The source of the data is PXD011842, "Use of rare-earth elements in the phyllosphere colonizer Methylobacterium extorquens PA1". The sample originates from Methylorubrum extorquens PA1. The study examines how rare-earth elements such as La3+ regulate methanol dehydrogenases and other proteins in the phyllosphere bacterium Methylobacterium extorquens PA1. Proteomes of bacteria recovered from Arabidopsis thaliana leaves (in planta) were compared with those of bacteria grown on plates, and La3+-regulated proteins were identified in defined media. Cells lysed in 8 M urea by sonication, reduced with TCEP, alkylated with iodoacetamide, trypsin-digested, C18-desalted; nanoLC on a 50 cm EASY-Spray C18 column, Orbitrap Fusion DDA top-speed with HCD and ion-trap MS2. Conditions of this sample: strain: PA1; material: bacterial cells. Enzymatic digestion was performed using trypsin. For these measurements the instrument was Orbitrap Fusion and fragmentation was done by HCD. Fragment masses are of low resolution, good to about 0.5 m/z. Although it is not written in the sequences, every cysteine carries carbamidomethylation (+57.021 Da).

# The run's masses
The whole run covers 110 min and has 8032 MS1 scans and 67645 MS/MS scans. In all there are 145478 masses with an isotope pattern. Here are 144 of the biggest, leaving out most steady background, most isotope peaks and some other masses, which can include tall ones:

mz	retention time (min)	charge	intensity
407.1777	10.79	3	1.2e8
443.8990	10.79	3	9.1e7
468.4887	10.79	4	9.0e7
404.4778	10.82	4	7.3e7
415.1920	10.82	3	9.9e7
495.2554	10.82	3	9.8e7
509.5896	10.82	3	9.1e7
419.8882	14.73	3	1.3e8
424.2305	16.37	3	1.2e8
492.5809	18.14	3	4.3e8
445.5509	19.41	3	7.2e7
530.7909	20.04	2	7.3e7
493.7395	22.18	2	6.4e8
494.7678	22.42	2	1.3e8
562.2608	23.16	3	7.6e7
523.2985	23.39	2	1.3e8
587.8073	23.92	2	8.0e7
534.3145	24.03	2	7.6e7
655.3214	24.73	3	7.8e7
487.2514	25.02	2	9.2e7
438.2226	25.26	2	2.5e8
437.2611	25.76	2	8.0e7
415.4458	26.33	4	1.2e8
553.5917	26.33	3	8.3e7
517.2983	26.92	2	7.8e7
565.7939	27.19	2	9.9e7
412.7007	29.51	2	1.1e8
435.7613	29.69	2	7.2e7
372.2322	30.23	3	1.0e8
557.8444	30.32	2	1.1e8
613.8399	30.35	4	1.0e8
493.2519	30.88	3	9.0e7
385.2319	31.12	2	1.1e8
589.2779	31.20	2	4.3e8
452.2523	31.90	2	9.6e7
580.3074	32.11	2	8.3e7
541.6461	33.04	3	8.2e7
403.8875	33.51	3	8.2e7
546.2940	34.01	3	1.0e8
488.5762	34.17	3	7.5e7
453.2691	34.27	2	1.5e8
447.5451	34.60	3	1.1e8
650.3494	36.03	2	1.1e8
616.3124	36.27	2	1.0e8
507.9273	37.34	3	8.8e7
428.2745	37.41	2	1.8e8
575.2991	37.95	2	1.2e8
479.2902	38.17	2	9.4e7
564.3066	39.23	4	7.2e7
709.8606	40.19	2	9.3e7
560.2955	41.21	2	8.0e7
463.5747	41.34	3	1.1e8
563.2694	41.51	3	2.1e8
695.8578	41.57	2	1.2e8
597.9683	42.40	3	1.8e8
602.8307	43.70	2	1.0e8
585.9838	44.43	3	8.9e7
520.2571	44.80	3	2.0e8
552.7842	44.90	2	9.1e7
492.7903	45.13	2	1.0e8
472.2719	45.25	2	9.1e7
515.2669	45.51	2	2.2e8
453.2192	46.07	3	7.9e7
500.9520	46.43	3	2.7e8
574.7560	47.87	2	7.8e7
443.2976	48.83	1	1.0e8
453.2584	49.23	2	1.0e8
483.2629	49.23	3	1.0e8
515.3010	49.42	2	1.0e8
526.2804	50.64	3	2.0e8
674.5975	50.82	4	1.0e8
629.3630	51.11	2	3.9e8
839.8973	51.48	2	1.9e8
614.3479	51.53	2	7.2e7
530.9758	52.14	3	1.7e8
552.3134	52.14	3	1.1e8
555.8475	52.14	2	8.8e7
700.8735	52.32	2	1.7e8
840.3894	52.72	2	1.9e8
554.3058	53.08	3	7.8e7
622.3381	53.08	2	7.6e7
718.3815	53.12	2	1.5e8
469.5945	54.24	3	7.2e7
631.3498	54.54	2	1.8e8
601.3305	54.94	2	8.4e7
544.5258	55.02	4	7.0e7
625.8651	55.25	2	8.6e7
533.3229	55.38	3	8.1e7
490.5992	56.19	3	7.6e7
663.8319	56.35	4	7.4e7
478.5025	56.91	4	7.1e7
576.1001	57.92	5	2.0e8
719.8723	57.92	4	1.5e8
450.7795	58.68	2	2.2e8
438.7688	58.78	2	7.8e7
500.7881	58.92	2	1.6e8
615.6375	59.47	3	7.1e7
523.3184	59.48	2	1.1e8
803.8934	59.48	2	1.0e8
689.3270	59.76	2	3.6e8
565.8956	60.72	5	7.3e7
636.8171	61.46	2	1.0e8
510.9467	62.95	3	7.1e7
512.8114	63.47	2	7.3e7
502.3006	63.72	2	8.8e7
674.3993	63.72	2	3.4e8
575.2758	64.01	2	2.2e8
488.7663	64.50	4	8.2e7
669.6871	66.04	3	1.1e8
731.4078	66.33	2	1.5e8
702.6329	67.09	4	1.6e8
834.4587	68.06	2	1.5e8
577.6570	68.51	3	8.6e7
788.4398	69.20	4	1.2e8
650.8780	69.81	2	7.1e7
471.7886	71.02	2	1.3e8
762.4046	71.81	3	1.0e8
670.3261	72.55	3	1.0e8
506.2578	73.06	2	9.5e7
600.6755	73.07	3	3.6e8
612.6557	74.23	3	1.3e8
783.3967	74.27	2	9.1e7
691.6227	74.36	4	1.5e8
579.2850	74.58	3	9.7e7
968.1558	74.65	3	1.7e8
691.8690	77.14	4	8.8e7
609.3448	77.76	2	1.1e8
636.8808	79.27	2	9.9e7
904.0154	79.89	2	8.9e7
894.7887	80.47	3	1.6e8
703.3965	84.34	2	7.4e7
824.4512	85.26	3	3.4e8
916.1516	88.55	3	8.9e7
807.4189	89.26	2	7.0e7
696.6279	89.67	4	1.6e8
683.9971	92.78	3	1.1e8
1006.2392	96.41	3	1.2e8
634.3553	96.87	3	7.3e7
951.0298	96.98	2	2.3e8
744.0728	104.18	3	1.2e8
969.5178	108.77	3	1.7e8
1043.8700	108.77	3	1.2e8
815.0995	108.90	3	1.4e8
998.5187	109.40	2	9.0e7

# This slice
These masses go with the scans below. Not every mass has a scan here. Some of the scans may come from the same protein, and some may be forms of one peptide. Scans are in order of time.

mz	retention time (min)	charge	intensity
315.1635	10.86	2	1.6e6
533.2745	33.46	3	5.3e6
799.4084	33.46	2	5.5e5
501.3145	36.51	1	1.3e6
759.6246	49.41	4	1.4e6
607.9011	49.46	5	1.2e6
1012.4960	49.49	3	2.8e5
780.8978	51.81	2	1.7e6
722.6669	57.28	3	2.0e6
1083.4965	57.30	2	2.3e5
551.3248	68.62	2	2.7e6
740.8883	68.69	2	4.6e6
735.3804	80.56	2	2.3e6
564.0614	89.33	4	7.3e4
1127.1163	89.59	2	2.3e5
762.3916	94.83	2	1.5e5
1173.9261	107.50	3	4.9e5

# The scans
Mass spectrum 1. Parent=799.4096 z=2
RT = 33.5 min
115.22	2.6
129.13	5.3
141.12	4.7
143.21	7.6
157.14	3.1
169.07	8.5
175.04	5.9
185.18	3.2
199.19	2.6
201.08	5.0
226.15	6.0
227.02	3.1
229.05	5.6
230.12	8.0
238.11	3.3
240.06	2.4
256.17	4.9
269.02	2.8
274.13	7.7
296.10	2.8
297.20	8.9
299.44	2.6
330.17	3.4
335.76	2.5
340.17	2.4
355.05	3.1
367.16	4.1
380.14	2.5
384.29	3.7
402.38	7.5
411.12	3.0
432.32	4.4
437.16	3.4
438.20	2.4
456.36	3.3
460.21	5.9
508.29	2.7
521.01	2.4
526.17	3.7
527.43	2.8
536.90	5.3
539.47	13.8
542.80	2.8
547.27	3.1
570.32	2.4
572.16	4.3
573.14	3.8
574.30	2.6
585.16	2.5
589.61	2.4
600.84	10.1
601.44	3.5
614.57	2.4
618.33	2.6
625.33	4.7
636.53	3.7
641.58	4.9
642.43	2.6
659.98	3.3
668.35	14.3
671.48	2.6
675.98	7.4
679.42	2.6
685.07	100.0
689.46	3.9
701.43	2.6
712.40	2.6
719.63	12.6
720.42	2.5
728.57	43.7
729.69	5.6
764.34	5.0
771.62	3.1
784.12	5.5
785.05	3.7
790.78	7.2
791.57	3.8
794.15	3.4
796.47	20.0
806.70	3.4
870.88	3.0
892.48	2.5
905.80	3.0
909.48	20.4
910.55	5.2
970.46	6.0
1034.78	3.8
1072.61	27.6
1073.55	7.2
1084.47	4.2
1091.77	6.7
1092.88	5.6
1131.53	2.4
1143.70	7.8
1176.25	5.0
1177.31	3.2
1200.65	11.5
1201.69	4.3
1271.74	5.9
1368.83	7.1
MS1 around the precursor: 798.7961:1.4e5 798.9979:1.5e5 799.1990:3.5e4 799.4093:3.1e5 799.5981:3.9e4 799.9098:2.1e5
What each peak is:
- 175.04: y1 +R
- 274.13: y2 +V
- 402.38: y3 +Q
- 539.47: y4 +H
- 668.35: y5 +E
- 796.47: y6 +Q
- 909.48: y7 +L
- 1072.61: y8 +Y
- 1143.70: y9 +A
- 1200.65: y10 +G
- 600.84: y10^2
- 1271.74: y11 +A
- 1368.83: y12 +P
- 685.07: y12^2
- 728.57: y13^2 +S
- 143.21: b2 +AA
- 230.12: b3 +S
- 526.17: b7
- 689.46: b8 +Y
- 157.14: y1-18
- 384.29: y3-18
- 892.48: y7-17
- 719.63: y13-18^2
- 508.29: b7-18
- 115.22: a2
- 910.55: y7 13C
- 1073.55: y8 13C
- 1201.69: y10 13C
Match: AASPAGAYLQEHQVR
Estimated probability: 0.99
From: Aconitate hydratase (Mchl_2862, B7KPW5, Methylorubrum extorquens)

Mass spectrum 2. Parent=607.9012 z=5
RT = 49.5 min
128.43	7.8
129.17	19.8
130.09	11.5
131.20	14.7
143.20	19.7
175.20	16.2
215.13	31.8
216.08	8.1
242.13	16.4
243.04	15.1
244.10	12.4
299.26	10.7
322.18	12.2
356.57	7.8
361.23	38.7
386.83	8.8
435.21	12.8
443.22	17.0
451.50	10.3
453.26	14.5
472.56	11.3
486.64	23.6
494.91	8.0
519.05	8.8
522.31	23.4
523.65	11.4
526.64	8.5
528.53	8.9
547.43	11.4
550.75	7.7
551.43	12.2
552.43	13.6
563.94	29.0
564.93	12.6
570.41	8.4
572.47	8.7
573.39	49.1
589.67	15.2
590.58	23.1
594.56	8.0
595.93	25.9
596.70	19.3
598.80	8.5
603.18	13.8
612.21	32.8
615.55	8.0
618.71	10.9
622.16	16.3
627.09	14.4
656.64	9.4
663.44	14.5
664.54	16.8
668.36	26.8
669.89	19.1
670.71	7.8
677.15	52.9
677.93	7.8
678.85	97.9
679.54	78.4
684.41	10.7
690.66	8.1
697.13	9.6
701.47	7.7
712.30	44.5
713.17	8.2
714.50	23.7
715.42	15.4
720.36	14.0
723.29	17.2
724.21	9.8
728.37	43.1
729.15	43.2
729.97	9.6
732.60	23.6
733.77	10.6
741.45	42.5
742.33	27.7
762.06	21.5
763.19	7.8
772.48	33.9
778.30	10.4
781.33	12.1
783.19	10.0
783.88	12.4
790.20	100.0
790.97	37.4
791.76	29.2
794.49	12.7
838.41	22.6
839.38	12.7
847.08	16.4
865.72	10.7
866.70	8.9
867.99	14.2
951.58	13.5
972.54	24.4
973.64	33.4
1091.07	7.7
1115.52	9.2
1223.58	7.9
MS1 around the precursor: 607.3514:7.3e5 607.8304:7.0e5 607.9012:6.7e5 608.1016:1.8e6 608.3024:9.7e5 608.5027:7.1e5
What each peak is:
- 175.20: y1 +R
- 361.23: y3 +GE
- 573.39: y5 +PD
- 701.47: y6 +Q
- 838.41: y7 +H
- 951.58: y8 +L
- 677.15: y12^2
- 741.45: y13^2 +E
- 242.13: b2 +IK
- 356.57: b3 +N
- 615.55: b5 +QM
- 714.50: b6 +V
- 622.16: b11^2
- 678.85: b12^2 +N
- 728.37: b13^2 +V
- 778.30: b14^2 +V
- 684.41: y6-17 or y19^3
- 839.38: y7 13C
Match: IKNQMVRDEAGNVVEGGWTLHQPDGER
Estimated probability: 0.99
From: Aconitate hydratase (Mchl_2862, B7KPW5, Methylorubrum extorquens)

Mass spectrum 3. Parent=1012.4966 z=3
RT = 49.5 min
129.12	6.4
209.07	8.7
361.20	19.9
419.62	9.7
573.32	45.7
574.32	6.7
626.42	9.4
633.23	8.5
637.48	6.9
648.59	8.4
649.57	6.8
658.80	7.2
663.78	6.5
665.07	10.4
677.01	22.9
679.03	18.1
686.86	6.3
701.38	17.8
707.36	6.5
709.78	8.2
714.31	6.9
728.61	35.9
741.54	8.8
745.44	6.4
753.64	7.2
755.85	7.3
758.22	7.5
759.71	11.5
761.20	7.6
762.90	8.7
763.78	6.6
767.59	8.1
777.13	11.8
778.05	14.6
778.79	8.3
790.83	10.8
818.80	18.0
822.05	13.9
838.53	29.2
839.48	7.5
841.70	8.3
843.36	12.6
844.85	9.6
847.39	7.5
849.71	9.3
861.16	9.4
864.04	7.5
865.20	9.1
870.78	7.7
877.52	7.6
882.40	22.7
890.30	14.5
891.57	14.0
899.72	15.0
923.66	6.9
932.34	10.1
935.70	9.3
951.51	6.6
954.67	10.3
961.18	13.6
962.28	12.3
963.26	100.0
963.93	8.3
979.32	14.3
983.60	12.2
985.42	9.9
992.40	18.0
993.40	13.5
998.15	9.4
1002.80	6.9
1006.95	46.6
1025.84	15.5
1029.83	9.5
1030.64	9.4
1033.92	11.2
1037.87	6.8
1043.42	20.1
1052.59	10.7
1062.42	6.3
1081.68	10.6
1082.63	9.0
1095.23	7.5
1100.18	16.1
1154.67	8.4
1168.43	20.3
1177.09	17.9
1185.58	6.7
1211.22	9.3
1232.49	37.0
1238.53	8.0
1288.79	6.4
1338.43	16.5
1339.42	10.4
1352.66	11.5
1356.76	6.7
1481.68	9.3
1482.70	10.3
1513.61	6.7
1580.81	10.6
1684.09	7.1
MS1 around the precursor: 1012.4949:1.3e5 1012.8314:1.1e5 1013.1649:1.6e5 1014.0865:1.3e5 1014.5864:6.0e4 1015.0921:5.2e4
Same neutral mass as scan 2, in a different charge state and at about the same time. Recurring here: that scan's b14^2, y3, y5, y6, y7, y8, y12^2 and y13^2.
What each peak is:
- 361.20: y3 +GER
- 573.32: y5 +PD
- 701.38: y6 +Q
- 838.53: y7 +H
- 951.51: y8 +L
- 1052.59: y9 +T
- 1238.53: y10 +W
- 648.59: y11^2 +G
- 1352.66: y12 +G
- 677.01: y12^2
- 1481.68: y13 +E
- 741.54: y13^2
- 1580.81: y14 +V
- 790.83: y14^2
- 1025.84: y19^2
- 1211.22: y22^2 +VRD
- 932.34: y25^3 +NQM
- 714.31: b6
- 985.42: b8 +RD
- 1185.58: b10 +EA
- 1356.76: b12 +GN
- 679.03: b12^2
- 728.61: b13^2 +V
- 778.05: b14^2 +V
- 1684.09: b15 +E
- 899.72: b17^2 +GG
- 992.40: b18^2 +W
- 1043.42: b19^2 +T
- 1168.43: b21^2 +LH
- 1232.49: b22^2 +Q
- 822.05: b22^3
- 1338.43: b24^2 +PD
- 954.67: b26^3 +GE
- 983.60: b18-18^2
- 1006.95: parent-18^3
- 574.32: y5 13C
- 839.48: y7 13C
- 1482.70: y13 13C
Match: IKNQMVRDEAGNVVEGGWTLHQPDGER
Estimated probability: 0.99
From: Aconitate hydratase (Mchl_2862, B7KPW5, Methylorubrum extorquens)

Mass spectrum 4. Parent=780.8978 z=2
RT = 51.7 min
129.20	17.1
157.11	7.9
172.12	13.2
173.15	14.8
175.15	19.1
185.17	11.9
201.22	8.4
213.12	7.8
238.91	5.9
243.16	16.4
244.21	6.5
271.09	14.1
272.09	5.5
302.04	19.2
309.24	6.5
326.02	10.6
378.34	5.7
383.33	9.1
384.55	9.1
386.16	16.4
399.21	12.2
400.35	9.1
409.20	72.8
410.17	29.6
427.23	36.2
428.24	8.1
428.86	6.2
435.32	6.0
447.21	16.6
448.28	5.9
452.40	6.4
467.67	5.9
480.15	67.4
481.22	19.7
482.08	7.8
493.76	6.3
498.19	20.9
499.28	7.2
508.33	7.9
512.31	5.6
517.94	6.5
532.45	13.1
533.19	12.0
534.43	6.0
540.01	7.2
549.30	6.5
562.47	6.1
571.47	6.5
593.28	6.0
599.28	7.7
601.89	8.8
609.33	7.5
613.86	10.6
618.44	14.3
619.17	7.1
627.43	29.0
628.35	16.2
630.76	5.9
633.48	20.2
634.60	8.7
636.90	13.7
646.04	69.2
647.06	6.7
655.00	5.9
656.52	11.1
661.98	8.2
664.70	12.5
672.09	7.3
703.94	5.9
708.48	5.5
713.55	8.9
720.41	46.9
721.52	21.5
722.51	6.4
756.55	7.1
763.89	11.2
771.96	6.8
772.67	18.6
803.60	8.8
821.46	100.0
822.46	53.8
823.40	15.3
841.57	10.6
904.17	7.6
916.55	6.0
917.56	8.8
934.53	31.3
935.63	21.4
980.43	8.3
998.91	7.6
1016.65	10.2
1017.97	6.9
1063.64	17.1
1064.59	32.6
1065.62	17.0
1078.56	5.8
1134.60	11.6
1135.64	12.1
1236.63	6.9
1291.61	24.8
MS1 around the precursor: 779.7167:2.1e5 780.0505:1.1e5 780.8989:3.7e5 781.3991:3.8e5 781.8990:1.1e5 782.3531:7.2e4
What each peak is:
- 175.15: y1 +R
- 447.21: y4 +GSK
- 562.47: y5 +D
- 633.48: y6 +A
- 720.41: y7 +S
- 821.46: y8 +T
- 934.53: y9 +I
- 1063.64: y10 +E
- 532.45: y10^2
- 1134.60: y11 +A
- 618.44: y12^2 +T
- 213.12: b2 +[Gln->pyro-Glu]-QT
- 427.23: b4 +LT
- 498.19: b5 +A
- 627.43: b6 +E
- 841.57: b8 +IT
- 157.11: y1-18
- 916.55: y9-18
- 309.24: b3-17
- 409.20: b4-18
- 480.15: b5-18
- 609.33: b6-18
- 185.17: a2
- 399.21: a4
- 599.28: a6
- 771.96: parent-18^2
- 428.24: b4 13C
- 448.28: y4 13C
- 499.28: b5 13C
- 634.60: y6 13C
- 721.52: y7 13C
- 822.46: y8 13C
- 935.63: y9 13C
Match: [Gln->pyro-Glu]-QTLTAEITSADGSKR
Estimated probability: 0.99
From: Aconitate hydratase (Mchl_2862, B7KPW5, Methylorubrum extorquens)

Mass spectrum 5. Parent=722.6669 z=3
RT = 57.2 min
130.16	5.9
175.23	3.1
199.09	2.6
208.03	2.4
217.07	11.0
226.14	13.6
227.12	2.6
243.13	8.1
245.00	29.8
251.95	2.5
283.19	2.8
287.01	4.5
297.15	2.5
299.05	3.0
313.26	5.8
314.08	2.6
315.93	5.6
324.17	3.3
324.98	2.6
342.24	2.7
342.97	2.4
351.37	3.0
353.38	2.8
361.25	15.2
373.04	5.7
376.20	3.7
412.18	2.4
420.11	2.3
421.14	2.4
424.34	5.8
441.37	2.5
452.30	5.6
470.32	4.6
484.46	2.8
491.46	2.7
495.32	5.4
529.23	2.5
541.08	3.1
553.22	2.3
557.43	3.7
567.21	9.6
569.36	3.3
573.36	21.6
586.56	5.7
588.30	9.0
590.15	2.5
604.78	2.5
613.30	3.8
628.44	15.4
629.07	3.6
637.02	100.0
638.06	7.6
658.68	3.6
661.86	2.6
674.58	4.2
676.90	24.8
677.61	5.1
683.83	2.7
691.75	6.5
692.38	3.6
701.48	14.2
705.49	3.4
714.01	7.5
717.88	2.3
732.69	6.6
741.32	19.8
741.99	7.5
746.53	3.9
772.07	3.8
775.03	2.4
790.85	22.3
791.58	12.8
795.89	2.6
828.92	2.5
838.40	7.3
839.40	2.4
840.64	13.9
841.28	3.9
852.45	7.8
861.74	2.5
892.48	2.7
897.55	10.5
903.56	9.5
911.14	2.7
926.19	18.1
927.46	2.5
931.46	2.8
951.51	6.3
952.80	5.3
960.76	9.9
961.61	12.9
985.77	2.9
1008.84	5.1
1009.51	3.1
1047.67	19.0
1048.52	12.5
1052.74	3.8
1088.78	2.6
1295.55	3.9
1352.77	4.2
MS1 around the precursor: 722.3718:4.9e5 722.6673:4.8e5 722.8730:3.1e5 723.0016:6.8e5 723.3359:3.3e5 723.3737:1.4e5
Against scan 3, this peptide measures about 869.49 Da lighter. Recurring here: that scan's y5, y6, y7, y8, y12, y12^2, y13^2 and y14^2. Shifted by that mass, divided by the ion's charge: scan 3's b24^2 to 903.56 (b17^2 here).
What each peak is:
- 175.23: y1 +R
- 361.25: y3 +GE
- 573.36: y5 +PD
- 701.48: y6 +Q
- 838.40: y7 +H
- 951.51: y8 +L
- 1295.55: y11 +GWT
- 1352.77: y12 +G
- 676.90: y12^2
- 741.32: y13^2 +E
- 790.85: y14^2 +V
- 840.64: y15^2 +V
- 897.55: y16^2 +N
- 926.19: y17^2 +G
- 961.61: y18^2 +A
- 245.00: b2 +DE
- 903.56: b17^2
- 217.07: a2
- 839.40: y7 13C
Match: DEAGNVVEGGWTLHQPDGER
Estimated probability: 0.99
From: Aconitate hydratase (Mchl_2862, B7KPW5, Methylorubrum extorquens)

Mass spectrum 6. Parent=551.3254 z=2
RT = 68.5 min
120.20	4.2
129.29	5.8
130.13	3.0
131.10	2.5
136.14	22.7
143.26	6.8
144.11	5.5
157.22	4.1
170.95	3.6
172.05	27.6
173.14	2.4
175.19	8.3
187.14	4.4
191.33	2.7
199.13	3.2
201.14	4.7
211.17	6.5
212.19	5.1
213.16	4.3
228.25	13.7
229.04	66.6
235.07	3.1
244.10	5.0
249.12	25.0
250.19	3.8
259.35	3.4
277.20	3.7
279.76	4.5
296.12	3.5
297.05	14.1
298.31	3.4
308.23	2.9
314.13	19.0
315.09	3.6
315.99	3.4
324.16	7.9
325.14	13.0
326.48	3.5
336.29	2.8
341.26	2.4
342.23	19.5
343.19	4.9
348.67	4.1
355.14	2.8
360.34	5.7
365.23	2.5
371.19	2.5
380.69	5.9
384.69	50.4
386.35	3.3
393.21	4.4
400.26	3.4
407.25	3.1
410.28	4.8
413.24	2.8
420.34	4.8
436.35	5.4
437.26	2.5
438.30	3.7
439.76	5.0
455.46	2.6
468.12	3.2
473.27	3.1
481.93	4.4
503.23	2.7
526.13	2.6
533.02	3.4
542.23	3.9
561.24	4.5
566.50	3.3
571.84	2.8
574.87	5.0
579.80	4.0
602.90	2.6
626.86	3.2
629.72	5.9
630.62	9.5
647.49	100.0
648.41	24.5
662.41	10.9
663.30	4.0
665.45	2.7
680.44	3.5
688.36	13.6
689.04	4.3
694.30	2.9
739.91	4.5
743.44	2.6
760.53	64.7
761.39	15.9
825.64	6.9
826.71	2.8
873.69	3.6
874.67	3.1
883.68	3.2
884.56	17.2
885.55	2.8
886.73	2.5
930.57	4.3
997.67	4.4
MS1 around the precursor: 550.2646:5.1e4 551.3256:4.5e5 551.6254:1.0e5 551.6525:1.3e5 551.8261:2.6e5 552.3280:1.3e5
What each peak is:
- 175.19: y1 +R
- 647.49: y5
- 760.53: y6 +L
- 873.69: y7 +I
- 930.57: y8 +G
- 172.05: b2 +NG
- 229.04: b3 +G
- 342.23: b4 +I
- 211.17: b3-18
- 325.14: b4-17
- 438.30: b5-17
- 201.14: a3
- 314.13: a4
- 136.14: imm Y
- 648.41: y5 13C
- 761.39: y6 13C
Match: NGGILPYVLR
Estimated probability: 0.99
From: Aconitate hydratase (Mchl_2862, B7KPW5, Methylorubrum extorquens)

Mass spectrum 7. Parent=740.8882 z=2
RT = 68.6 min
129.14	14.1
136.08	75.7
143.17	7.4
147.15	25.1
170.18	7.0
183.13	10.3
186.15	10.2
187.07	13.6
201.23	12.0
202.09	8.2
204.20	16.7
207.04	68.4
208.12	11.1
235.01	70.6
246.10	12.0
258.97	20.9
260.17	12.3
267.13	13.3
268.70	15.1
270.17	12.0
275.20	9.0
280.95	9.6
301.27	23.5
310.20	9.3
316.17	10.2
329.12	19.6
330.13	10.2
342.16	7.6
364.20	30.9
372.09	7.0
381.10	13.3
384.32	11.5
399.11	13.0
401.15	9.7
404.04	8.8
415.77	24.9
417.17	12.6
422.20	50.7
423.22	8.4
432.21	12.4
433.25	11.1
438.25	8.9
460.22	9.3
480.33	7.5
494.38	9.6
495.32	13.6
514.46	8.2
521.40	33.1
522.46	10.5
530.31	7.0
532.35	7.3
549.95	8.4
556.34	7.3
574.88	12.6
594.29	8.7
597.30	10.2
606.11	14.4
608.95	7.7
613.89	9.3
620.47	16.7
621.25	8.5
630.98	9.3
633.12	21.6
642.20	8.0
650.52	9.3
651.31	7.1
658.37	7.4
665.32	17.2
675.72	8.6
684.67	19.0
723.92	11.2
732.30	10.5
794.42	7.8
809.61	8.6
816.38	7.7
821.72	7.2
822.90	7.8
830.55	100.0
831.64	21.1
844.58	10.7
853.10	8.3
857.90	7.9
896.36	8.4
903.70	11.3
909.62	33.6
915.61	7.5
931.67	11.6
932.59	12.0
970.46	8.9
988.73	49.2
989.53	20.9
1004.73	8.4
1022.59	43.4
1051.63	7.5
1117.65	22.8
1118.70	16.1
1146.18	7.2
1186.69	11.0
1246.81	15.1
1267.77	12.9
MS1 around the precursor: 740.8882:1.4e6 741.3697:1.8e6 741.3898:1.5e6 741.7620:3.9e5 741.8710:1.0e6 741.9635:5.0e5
What each peak is:
- 147.15: y1 +K
- 204.20: y2 +G
- 275.20: y3 +A
- 422.20: y4 +F
- 521.40: y5 +V
- 620.47: y6 +V
- 830.55: y8 +PL
- 415.77: y8^2
- 931.67: y9 +T
- 988.73: y10 +G
- 1117.65: y11 +E
- 1246.81: y12 +E
- 235.01: b2 +YA
- 364.20: b3 +E
- 651.31: b6 +EGT
- 129.14: y1-18
- 186.15: y2-18
- 532.35: b5-18
- 207.04: a2
- 423.22: y4 13C
- 522.46: y5 13C
- 831.64: y8 13C
- 1118.70: y11 13C
Match: YAEEGTPLVVFAGK
Estimated probability: 0.99
From: Aconitate hydratase (Mchl_2862, B7KPW5, Methylorubrum extorquens)

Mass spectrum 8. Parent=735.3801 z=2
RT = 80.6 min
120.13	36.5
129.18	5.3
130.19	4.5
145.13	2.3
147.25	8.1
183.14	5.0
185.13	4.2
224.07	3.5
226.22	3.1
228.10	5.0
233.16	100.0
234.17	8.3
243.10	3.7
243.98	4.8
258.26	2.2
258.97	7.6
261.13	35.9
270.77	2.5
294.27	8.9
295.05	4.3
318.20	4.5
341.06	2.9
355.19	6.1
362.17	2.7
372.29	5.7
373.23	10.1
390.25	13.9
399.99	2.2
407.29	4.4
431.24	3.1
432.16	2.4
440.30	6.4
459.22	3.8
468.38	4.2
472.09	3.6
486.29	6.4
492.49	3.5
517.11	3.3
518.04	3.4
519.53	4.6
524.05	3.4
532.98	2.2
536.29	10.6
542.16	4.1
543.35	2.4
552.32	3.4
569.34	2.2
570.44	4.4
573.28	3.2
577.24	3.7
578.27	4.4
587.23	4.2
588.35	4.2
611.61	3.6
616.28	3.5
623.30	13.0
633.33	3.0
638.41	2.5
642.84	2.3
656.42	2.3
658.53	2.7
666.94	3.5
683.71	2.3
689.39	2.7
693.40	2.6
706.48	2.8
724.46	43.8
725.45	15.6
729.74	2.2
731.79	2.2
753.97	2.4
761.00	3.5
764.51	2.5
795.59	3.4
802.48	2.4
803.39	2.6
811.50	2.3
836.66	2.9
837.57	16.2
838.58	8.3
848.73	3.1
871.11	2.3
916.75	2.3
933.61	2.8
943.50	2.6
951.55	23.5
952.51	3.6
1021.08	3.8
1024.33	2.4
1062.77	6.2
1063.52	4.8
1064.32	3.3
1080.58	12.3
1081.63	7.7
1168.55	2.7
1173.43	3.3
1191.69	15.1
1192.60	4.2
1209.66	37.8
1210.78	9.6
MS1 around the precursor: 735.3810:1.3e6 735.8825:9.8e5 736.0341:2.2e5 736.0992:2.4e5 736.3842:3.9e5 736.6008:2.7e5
What each peak is:
- 147.25: y1 +K
- 294.27: y2 +F
- 407.29: y3 +L
- 536.29: y4 +E
- 623.30: y5 +S
- 724.46: y6 +T
- 837.57: y7 +I
- 951.55: y8 +N
- 1080.58: y9 +E
- 1209.66: y10 +E
- 261.13: b2 +FI
- 390.25: b3 +E
- 633.33: b5 +EN
- 129.18: y1-18
- 706.48: y6-18
- 933.61: y8-18
- 1191.69: y10-18
- 243.10: b2-18
- 372.29: b3-18
- 373.23: b3-17
- 616.28: b5-17
- 233.16: a2
- 362.17: a3
- 725.45: y6 13C
- 838.58: y7 13C
- 952.51: y8 13C
- 1081.63: y9 13C
- 1210.78: y10 13C
Match: FIEENITSELFK
Estimated probability: 0.99
From: Aconitate hydratase (Mchl_2862, B7KPW5, Methylorubrum extorquens)

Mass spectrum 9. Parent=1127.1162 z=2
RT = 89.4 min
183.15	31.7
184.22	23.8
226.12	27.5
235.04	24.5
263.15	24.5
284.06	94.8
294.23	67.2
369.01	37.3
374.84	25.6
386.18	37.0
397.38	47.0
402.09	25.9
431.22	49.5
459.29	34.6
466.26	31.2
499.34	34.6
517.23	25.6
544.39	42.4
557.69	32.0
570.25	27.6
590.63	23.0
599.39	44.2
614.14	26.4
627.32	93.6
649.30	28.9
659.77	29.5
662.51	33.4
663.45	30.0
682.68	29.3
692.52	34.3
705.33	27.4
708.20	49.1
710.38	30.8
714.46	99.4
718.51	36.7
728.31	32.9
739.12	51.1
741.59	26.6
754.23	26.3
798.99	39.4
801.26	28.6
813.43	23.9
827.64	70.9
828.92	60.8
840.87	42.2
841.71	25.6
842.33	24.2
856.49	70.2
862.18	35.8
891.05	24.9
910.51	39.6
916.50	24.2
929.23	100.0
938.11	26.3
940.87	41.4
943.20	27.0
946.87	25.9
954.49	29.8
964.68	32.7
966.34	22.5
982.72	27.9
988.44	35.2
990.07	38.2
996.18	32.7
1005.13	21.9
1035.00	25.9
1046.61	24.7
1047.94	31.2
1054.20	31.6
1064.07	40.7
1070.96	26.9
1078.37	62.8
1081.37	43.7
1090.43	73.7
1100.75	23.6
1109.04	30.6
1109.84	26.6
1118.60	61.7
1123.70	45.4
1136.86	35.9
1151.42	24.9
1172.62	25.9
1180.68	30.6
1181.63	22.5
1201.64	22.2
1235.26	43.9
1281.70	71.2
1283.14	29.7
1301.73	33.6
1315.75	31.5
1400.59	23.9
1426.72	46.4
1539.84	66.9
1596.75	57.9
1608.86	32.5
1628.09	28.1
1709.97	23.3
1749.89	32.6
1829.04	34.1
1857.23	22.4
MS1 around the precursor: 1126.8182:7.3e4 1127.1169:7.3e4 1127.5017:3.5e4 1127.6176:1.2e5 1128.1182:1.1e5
What each peak is:
- 402.09: y3 +NIR
- 459.29: y4 +G
- 627.32: y6 +PA
- 714.46: y7 +S
- 827.64: y8 +I
- 964.68: y9 +H
- 1180.68: y11 +TD
- 1281.70: y12 +T
- 741.59: y14^2 +SI
- 1596.75: y15 +D
- 798.99: y15^2
- 1709.97: y16 +L
- 929.23: y17^2 +F
- 1070.96: y20^2 +LGL
- 284.06: b3 +ILG
- 397.38: b4 +L
- 544.39: b5 +F
- 1426.72: b13
- 1539.84: b14 +I
- 1005.13: y19-18^2
- 954.49: b9-18
- 1181.63: y11 13C
Match: ILGLFLDSITTDHISPAGNIR
Estimated probability: 0.99
From: Aconitate hydratase (Mchl_2862, B7KPW5, Methylorubrum extorquens)

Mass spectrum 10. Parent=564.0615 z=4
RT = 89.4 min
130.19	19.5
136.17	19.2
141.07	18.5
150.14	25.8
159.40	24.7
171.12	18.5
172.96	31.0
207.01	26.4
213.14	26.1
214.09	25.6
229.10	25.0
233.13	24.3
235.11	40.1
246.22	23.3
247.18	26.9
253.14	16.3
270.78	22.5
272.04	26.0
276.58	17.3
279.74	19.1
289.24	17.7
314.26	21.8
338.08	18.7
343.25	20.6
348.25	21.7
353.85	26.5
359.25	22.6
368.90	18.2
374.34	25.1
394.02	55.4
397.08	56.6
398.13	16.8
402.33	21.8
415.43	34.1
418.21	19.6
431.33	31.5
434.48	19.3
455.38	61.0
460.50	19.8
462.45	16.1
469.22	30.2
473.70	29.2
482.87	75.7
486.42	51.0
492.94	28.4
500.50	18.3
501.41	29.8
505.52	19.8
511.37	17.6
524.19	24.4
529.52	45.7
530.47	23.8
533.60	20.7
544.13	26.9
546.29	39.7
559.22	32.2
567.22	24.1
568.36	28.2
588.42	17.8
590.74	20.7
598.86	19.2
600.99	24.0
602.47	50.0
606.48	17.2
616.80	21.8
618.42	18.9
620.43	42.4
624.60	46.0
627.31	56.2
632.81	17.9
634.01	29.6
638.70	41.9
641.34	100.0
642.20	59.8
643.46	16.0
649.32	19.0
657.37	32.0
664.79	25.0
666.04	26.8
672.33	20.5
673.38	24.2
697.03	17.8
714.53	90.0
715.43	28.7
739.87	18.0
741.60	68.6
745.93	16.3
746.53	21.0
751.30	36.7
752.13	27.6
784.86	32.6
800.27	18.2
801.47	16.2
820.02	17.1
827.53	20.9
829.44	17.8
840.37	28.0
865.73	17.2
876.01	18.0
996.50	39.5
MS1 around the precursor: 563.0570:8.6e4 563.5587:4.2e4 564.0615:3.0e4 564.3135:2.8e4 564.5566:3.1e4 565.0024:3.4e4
Same neutral mass as scan 9, at another charge and at about the same time. Recurring here: scan 9's b4, y3, y6, y8 and y14^2.
What each peak is:
- 402.33: y3 +NIR
- 627.31: y6 +PAG
- 827.53: y8 +IS
- 482.87: y9^2 +H
- 590.74: y11^2 +TD
- 641.34: y12^2 +T
- 741.60: y14^2 +SI
- 397.08: b4
- 657.37: b6 +FL
- 398.13: b4 13C
Match: ILGLFLDSITTDHISPAGNIR
Estimated probability: 0.99
From: Aconitate hydratase (Mchl_2862, B7KPW5, Methylorubrum extorquens)

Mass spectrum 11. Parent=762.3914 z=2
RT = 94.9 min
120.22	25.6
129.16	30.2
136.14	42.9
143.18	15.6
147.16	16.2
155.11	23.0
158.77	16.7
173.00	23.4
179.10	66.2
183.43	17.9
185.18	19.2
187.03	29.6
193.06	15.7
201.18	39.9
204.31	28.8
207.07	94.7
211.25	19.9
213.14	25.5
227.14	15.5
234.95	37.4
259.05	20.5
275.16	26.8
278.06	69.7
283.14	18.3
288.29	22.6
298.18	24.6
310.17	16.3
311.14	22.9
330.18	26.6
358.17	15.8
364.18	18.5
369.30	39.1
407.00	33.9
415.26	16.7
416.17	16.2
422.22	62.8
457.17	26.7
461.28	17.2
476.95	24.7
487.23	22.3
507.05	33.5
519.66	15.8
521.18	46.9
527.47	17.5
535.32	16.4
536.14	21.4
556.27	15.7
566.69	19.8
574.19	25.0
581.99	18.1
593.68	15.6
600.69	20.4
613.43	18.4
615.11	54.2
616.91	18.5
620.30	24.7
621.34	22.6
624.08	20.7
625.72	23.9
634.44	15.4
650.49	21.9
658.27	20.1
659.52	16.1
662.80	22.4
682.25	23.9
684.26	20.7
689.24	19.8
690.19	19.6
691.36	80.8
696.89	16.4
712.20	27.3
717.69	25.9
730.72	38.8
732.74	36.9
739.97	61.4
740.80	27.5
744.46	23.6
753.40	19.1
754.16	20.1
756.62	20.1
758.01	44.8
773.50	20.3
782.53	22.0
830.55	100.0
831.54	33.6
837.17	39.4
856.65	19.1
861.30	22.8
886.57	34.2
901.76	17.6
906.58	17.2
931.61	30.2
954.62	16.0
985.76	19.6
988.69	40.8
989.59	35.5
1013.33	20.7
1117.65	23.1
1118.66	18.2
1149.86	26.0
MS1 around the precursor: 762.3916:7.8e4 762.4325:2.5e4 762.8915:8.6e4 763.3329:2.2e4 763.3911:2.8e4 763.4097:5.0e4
Compared with scan 7, the neutral mass is about 43.01 Da heavier. Shared peaks include that scan's y3, y4, y5, y6, y8, y9, y10 and y11. Shifted by that mass: scan 7's b2 to 278.06, b3 to 407.00.
What each peak is:
- 147.16: y1 +K
- 204.31: y2 +G
- 275.16: y3 +A
- 422.22: y4 +F
- 521.18: y5 +V
- 620.30: y6 +V
- 830.55: y8 +PL
- 931.61: y9 +T
- 988.69: y10 +G
- 1117.65: y11 +E
- 659.52: y13^2 +AE
- 207.07: b1 +[Carbamyl]-Y
- 278.06: b2 +A
- 407.00: b3 +E
- 536.14: b4 +E
- 129.16: y1-18
- 179.10: a1
- 753.40: parent-18^2
- 120.22: imm F
- 136.14: imm Y
- 831.54: y8 13C
- 1118.66: y11 13C
Match: [Carbamyl]-YAEEGTPLVVFAGK
Estimated probability: 0.90
From: Aconitate hydratase (Mchl_2862, B7KPW5, Methylorubrum extorquens)

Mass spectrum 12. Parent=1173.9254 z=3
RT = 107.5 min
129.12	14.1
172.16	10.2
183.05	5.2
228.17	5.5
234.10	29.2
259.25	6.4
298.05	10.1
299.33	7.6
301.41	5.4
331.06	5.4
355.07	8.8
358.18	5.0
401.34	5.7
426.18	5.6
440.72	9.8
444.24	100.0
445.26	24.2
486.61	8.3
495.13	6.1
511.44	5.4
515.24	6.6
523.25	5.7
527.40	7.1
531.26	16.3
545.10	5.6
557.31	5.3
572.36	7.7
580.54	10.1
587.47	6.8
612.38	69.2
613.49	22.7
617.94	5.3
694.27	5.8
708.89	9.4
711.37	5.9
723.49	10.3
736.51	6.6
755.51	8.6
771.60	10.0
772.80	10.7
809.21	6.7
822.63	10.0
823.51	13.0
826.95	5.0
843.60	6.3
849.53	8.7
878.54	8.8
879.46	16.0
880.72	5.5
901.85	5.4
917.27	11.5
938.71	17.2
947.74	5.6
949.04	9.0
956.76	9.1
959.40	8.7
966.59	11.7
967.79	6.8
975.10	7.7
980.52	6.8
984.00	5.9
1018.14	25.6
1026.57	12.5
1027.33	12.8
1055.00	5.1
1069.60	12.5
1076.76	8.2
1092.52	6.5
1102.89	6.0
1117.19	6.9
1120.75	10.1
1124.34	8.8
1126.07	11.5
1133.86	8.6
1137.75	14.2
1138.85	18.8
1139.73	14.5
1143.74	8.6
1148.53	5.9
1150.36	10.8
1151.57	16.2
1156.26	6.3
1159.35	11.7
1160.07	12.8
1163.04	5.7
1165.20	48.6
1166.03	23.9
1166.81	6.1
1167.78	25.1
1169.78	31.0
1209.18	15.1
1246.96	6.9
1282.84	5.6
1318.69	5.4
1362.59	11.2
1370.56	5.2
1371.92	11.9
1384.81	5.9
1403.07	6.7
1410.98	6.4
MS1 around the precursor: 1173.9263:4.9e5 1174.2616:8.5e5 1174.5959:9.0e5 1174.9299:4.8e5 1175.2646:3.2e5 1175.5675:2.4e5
What each peak is:
- 234.10: y2 +SK
- 444.24: y4 +PI
- 515.24: y5 +A
- 612.38: y6 +P
- 879.46: y9 +GPL
- 966.59: y10 +S
- 1282.84: y25^2
- 129.12: y1-18
- 426.18: y4-18
- 1370.56: b14-17
- 358.18: a4
- 445.26: y4 13C
- 613.49: y6 13C
Match: SGLQASLDALGFNLVGFGCTTCIGNSGPLPAPISK
Estimated probability: 0.90
From: Aconitate hydratase (Mchl_2862, B7KPW5, Methylorubrum extorquens)

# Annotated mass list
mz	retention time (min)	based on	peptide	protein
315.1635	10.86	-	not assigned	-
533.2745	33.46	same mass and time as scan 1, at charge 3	AASPAGAYLQEHQVR	Aconitate hydratase (B7KPW5)
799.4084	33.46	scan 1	AASPAGAYLQEHQVR	Aconitate hydratase (B7KPW5)
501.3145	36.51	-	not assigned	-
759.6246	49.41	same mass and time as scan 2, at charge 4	IKNQMVRDEAGNVVEGGWTLHQPDGER	Aconitate hydratase (B7KPW5)
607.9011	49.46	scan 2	IKNQMVRDEAGNVVEGGWTLHQPDGER	Aconitate hydratase (B7KPW5)
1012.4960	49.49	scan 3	IKNQMVRDEAGNVVEGGWTLHQPDGER	Aconitate hydratase (B7KPW5)
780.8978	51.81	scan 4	[Gln->pyro-Glu]-QTLTAEITSADGSKR	Aconitate hydratase (B7KPW5)
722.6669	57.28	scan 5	DEAGNVVEGGWTLHQPDGER	Aconitate hydratase (B7KPW5)
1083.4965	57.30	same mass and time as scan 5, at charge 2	DEAGNVVEGGWTLHQPDGER	Aconitate hydratase (B7KPW5)
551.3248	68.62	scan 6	NGGILPYVLR	Aconitate hydratase (B7KPW5)
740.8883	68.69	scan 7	YAEEGTPLVVFAGK	Aconitate hydratase (B7KPW5)
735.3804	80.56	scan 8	FIEENITSELFK	Aconitate hydratase (B7KPW5)
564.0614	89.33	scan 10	ILGLFLDSITTDHISPAGNIR	Aconitate hydratase (B7KPW5)
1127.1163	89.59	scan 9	ILGLFLDSITTDHISPAGNIR	Aconitate hydratase (B7KPW5)
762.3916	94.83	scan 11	[Carbamyl]-YAEEGTPLVVFAGK	Aconitate hydratase (B7KPW5)
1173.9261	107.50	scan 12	SGLQASLDALGFNLVGFGCTTCIGNSGPLPAPISK	Aconitate hydratase (B7KPW5)

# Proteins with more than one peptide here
- Scans 1, 2, 3, 4, 5, 6, 7, 8, 9, 10, 11 and 12: 9 peptides of Aconitate hydratase (Mchl_2862, B7KPW5, Methylorubrum extorquens). These scans cover residues 484-518, 598-609, 666-701, 728-754, 764-777, 853-867 and 886-895 of its 899 residues.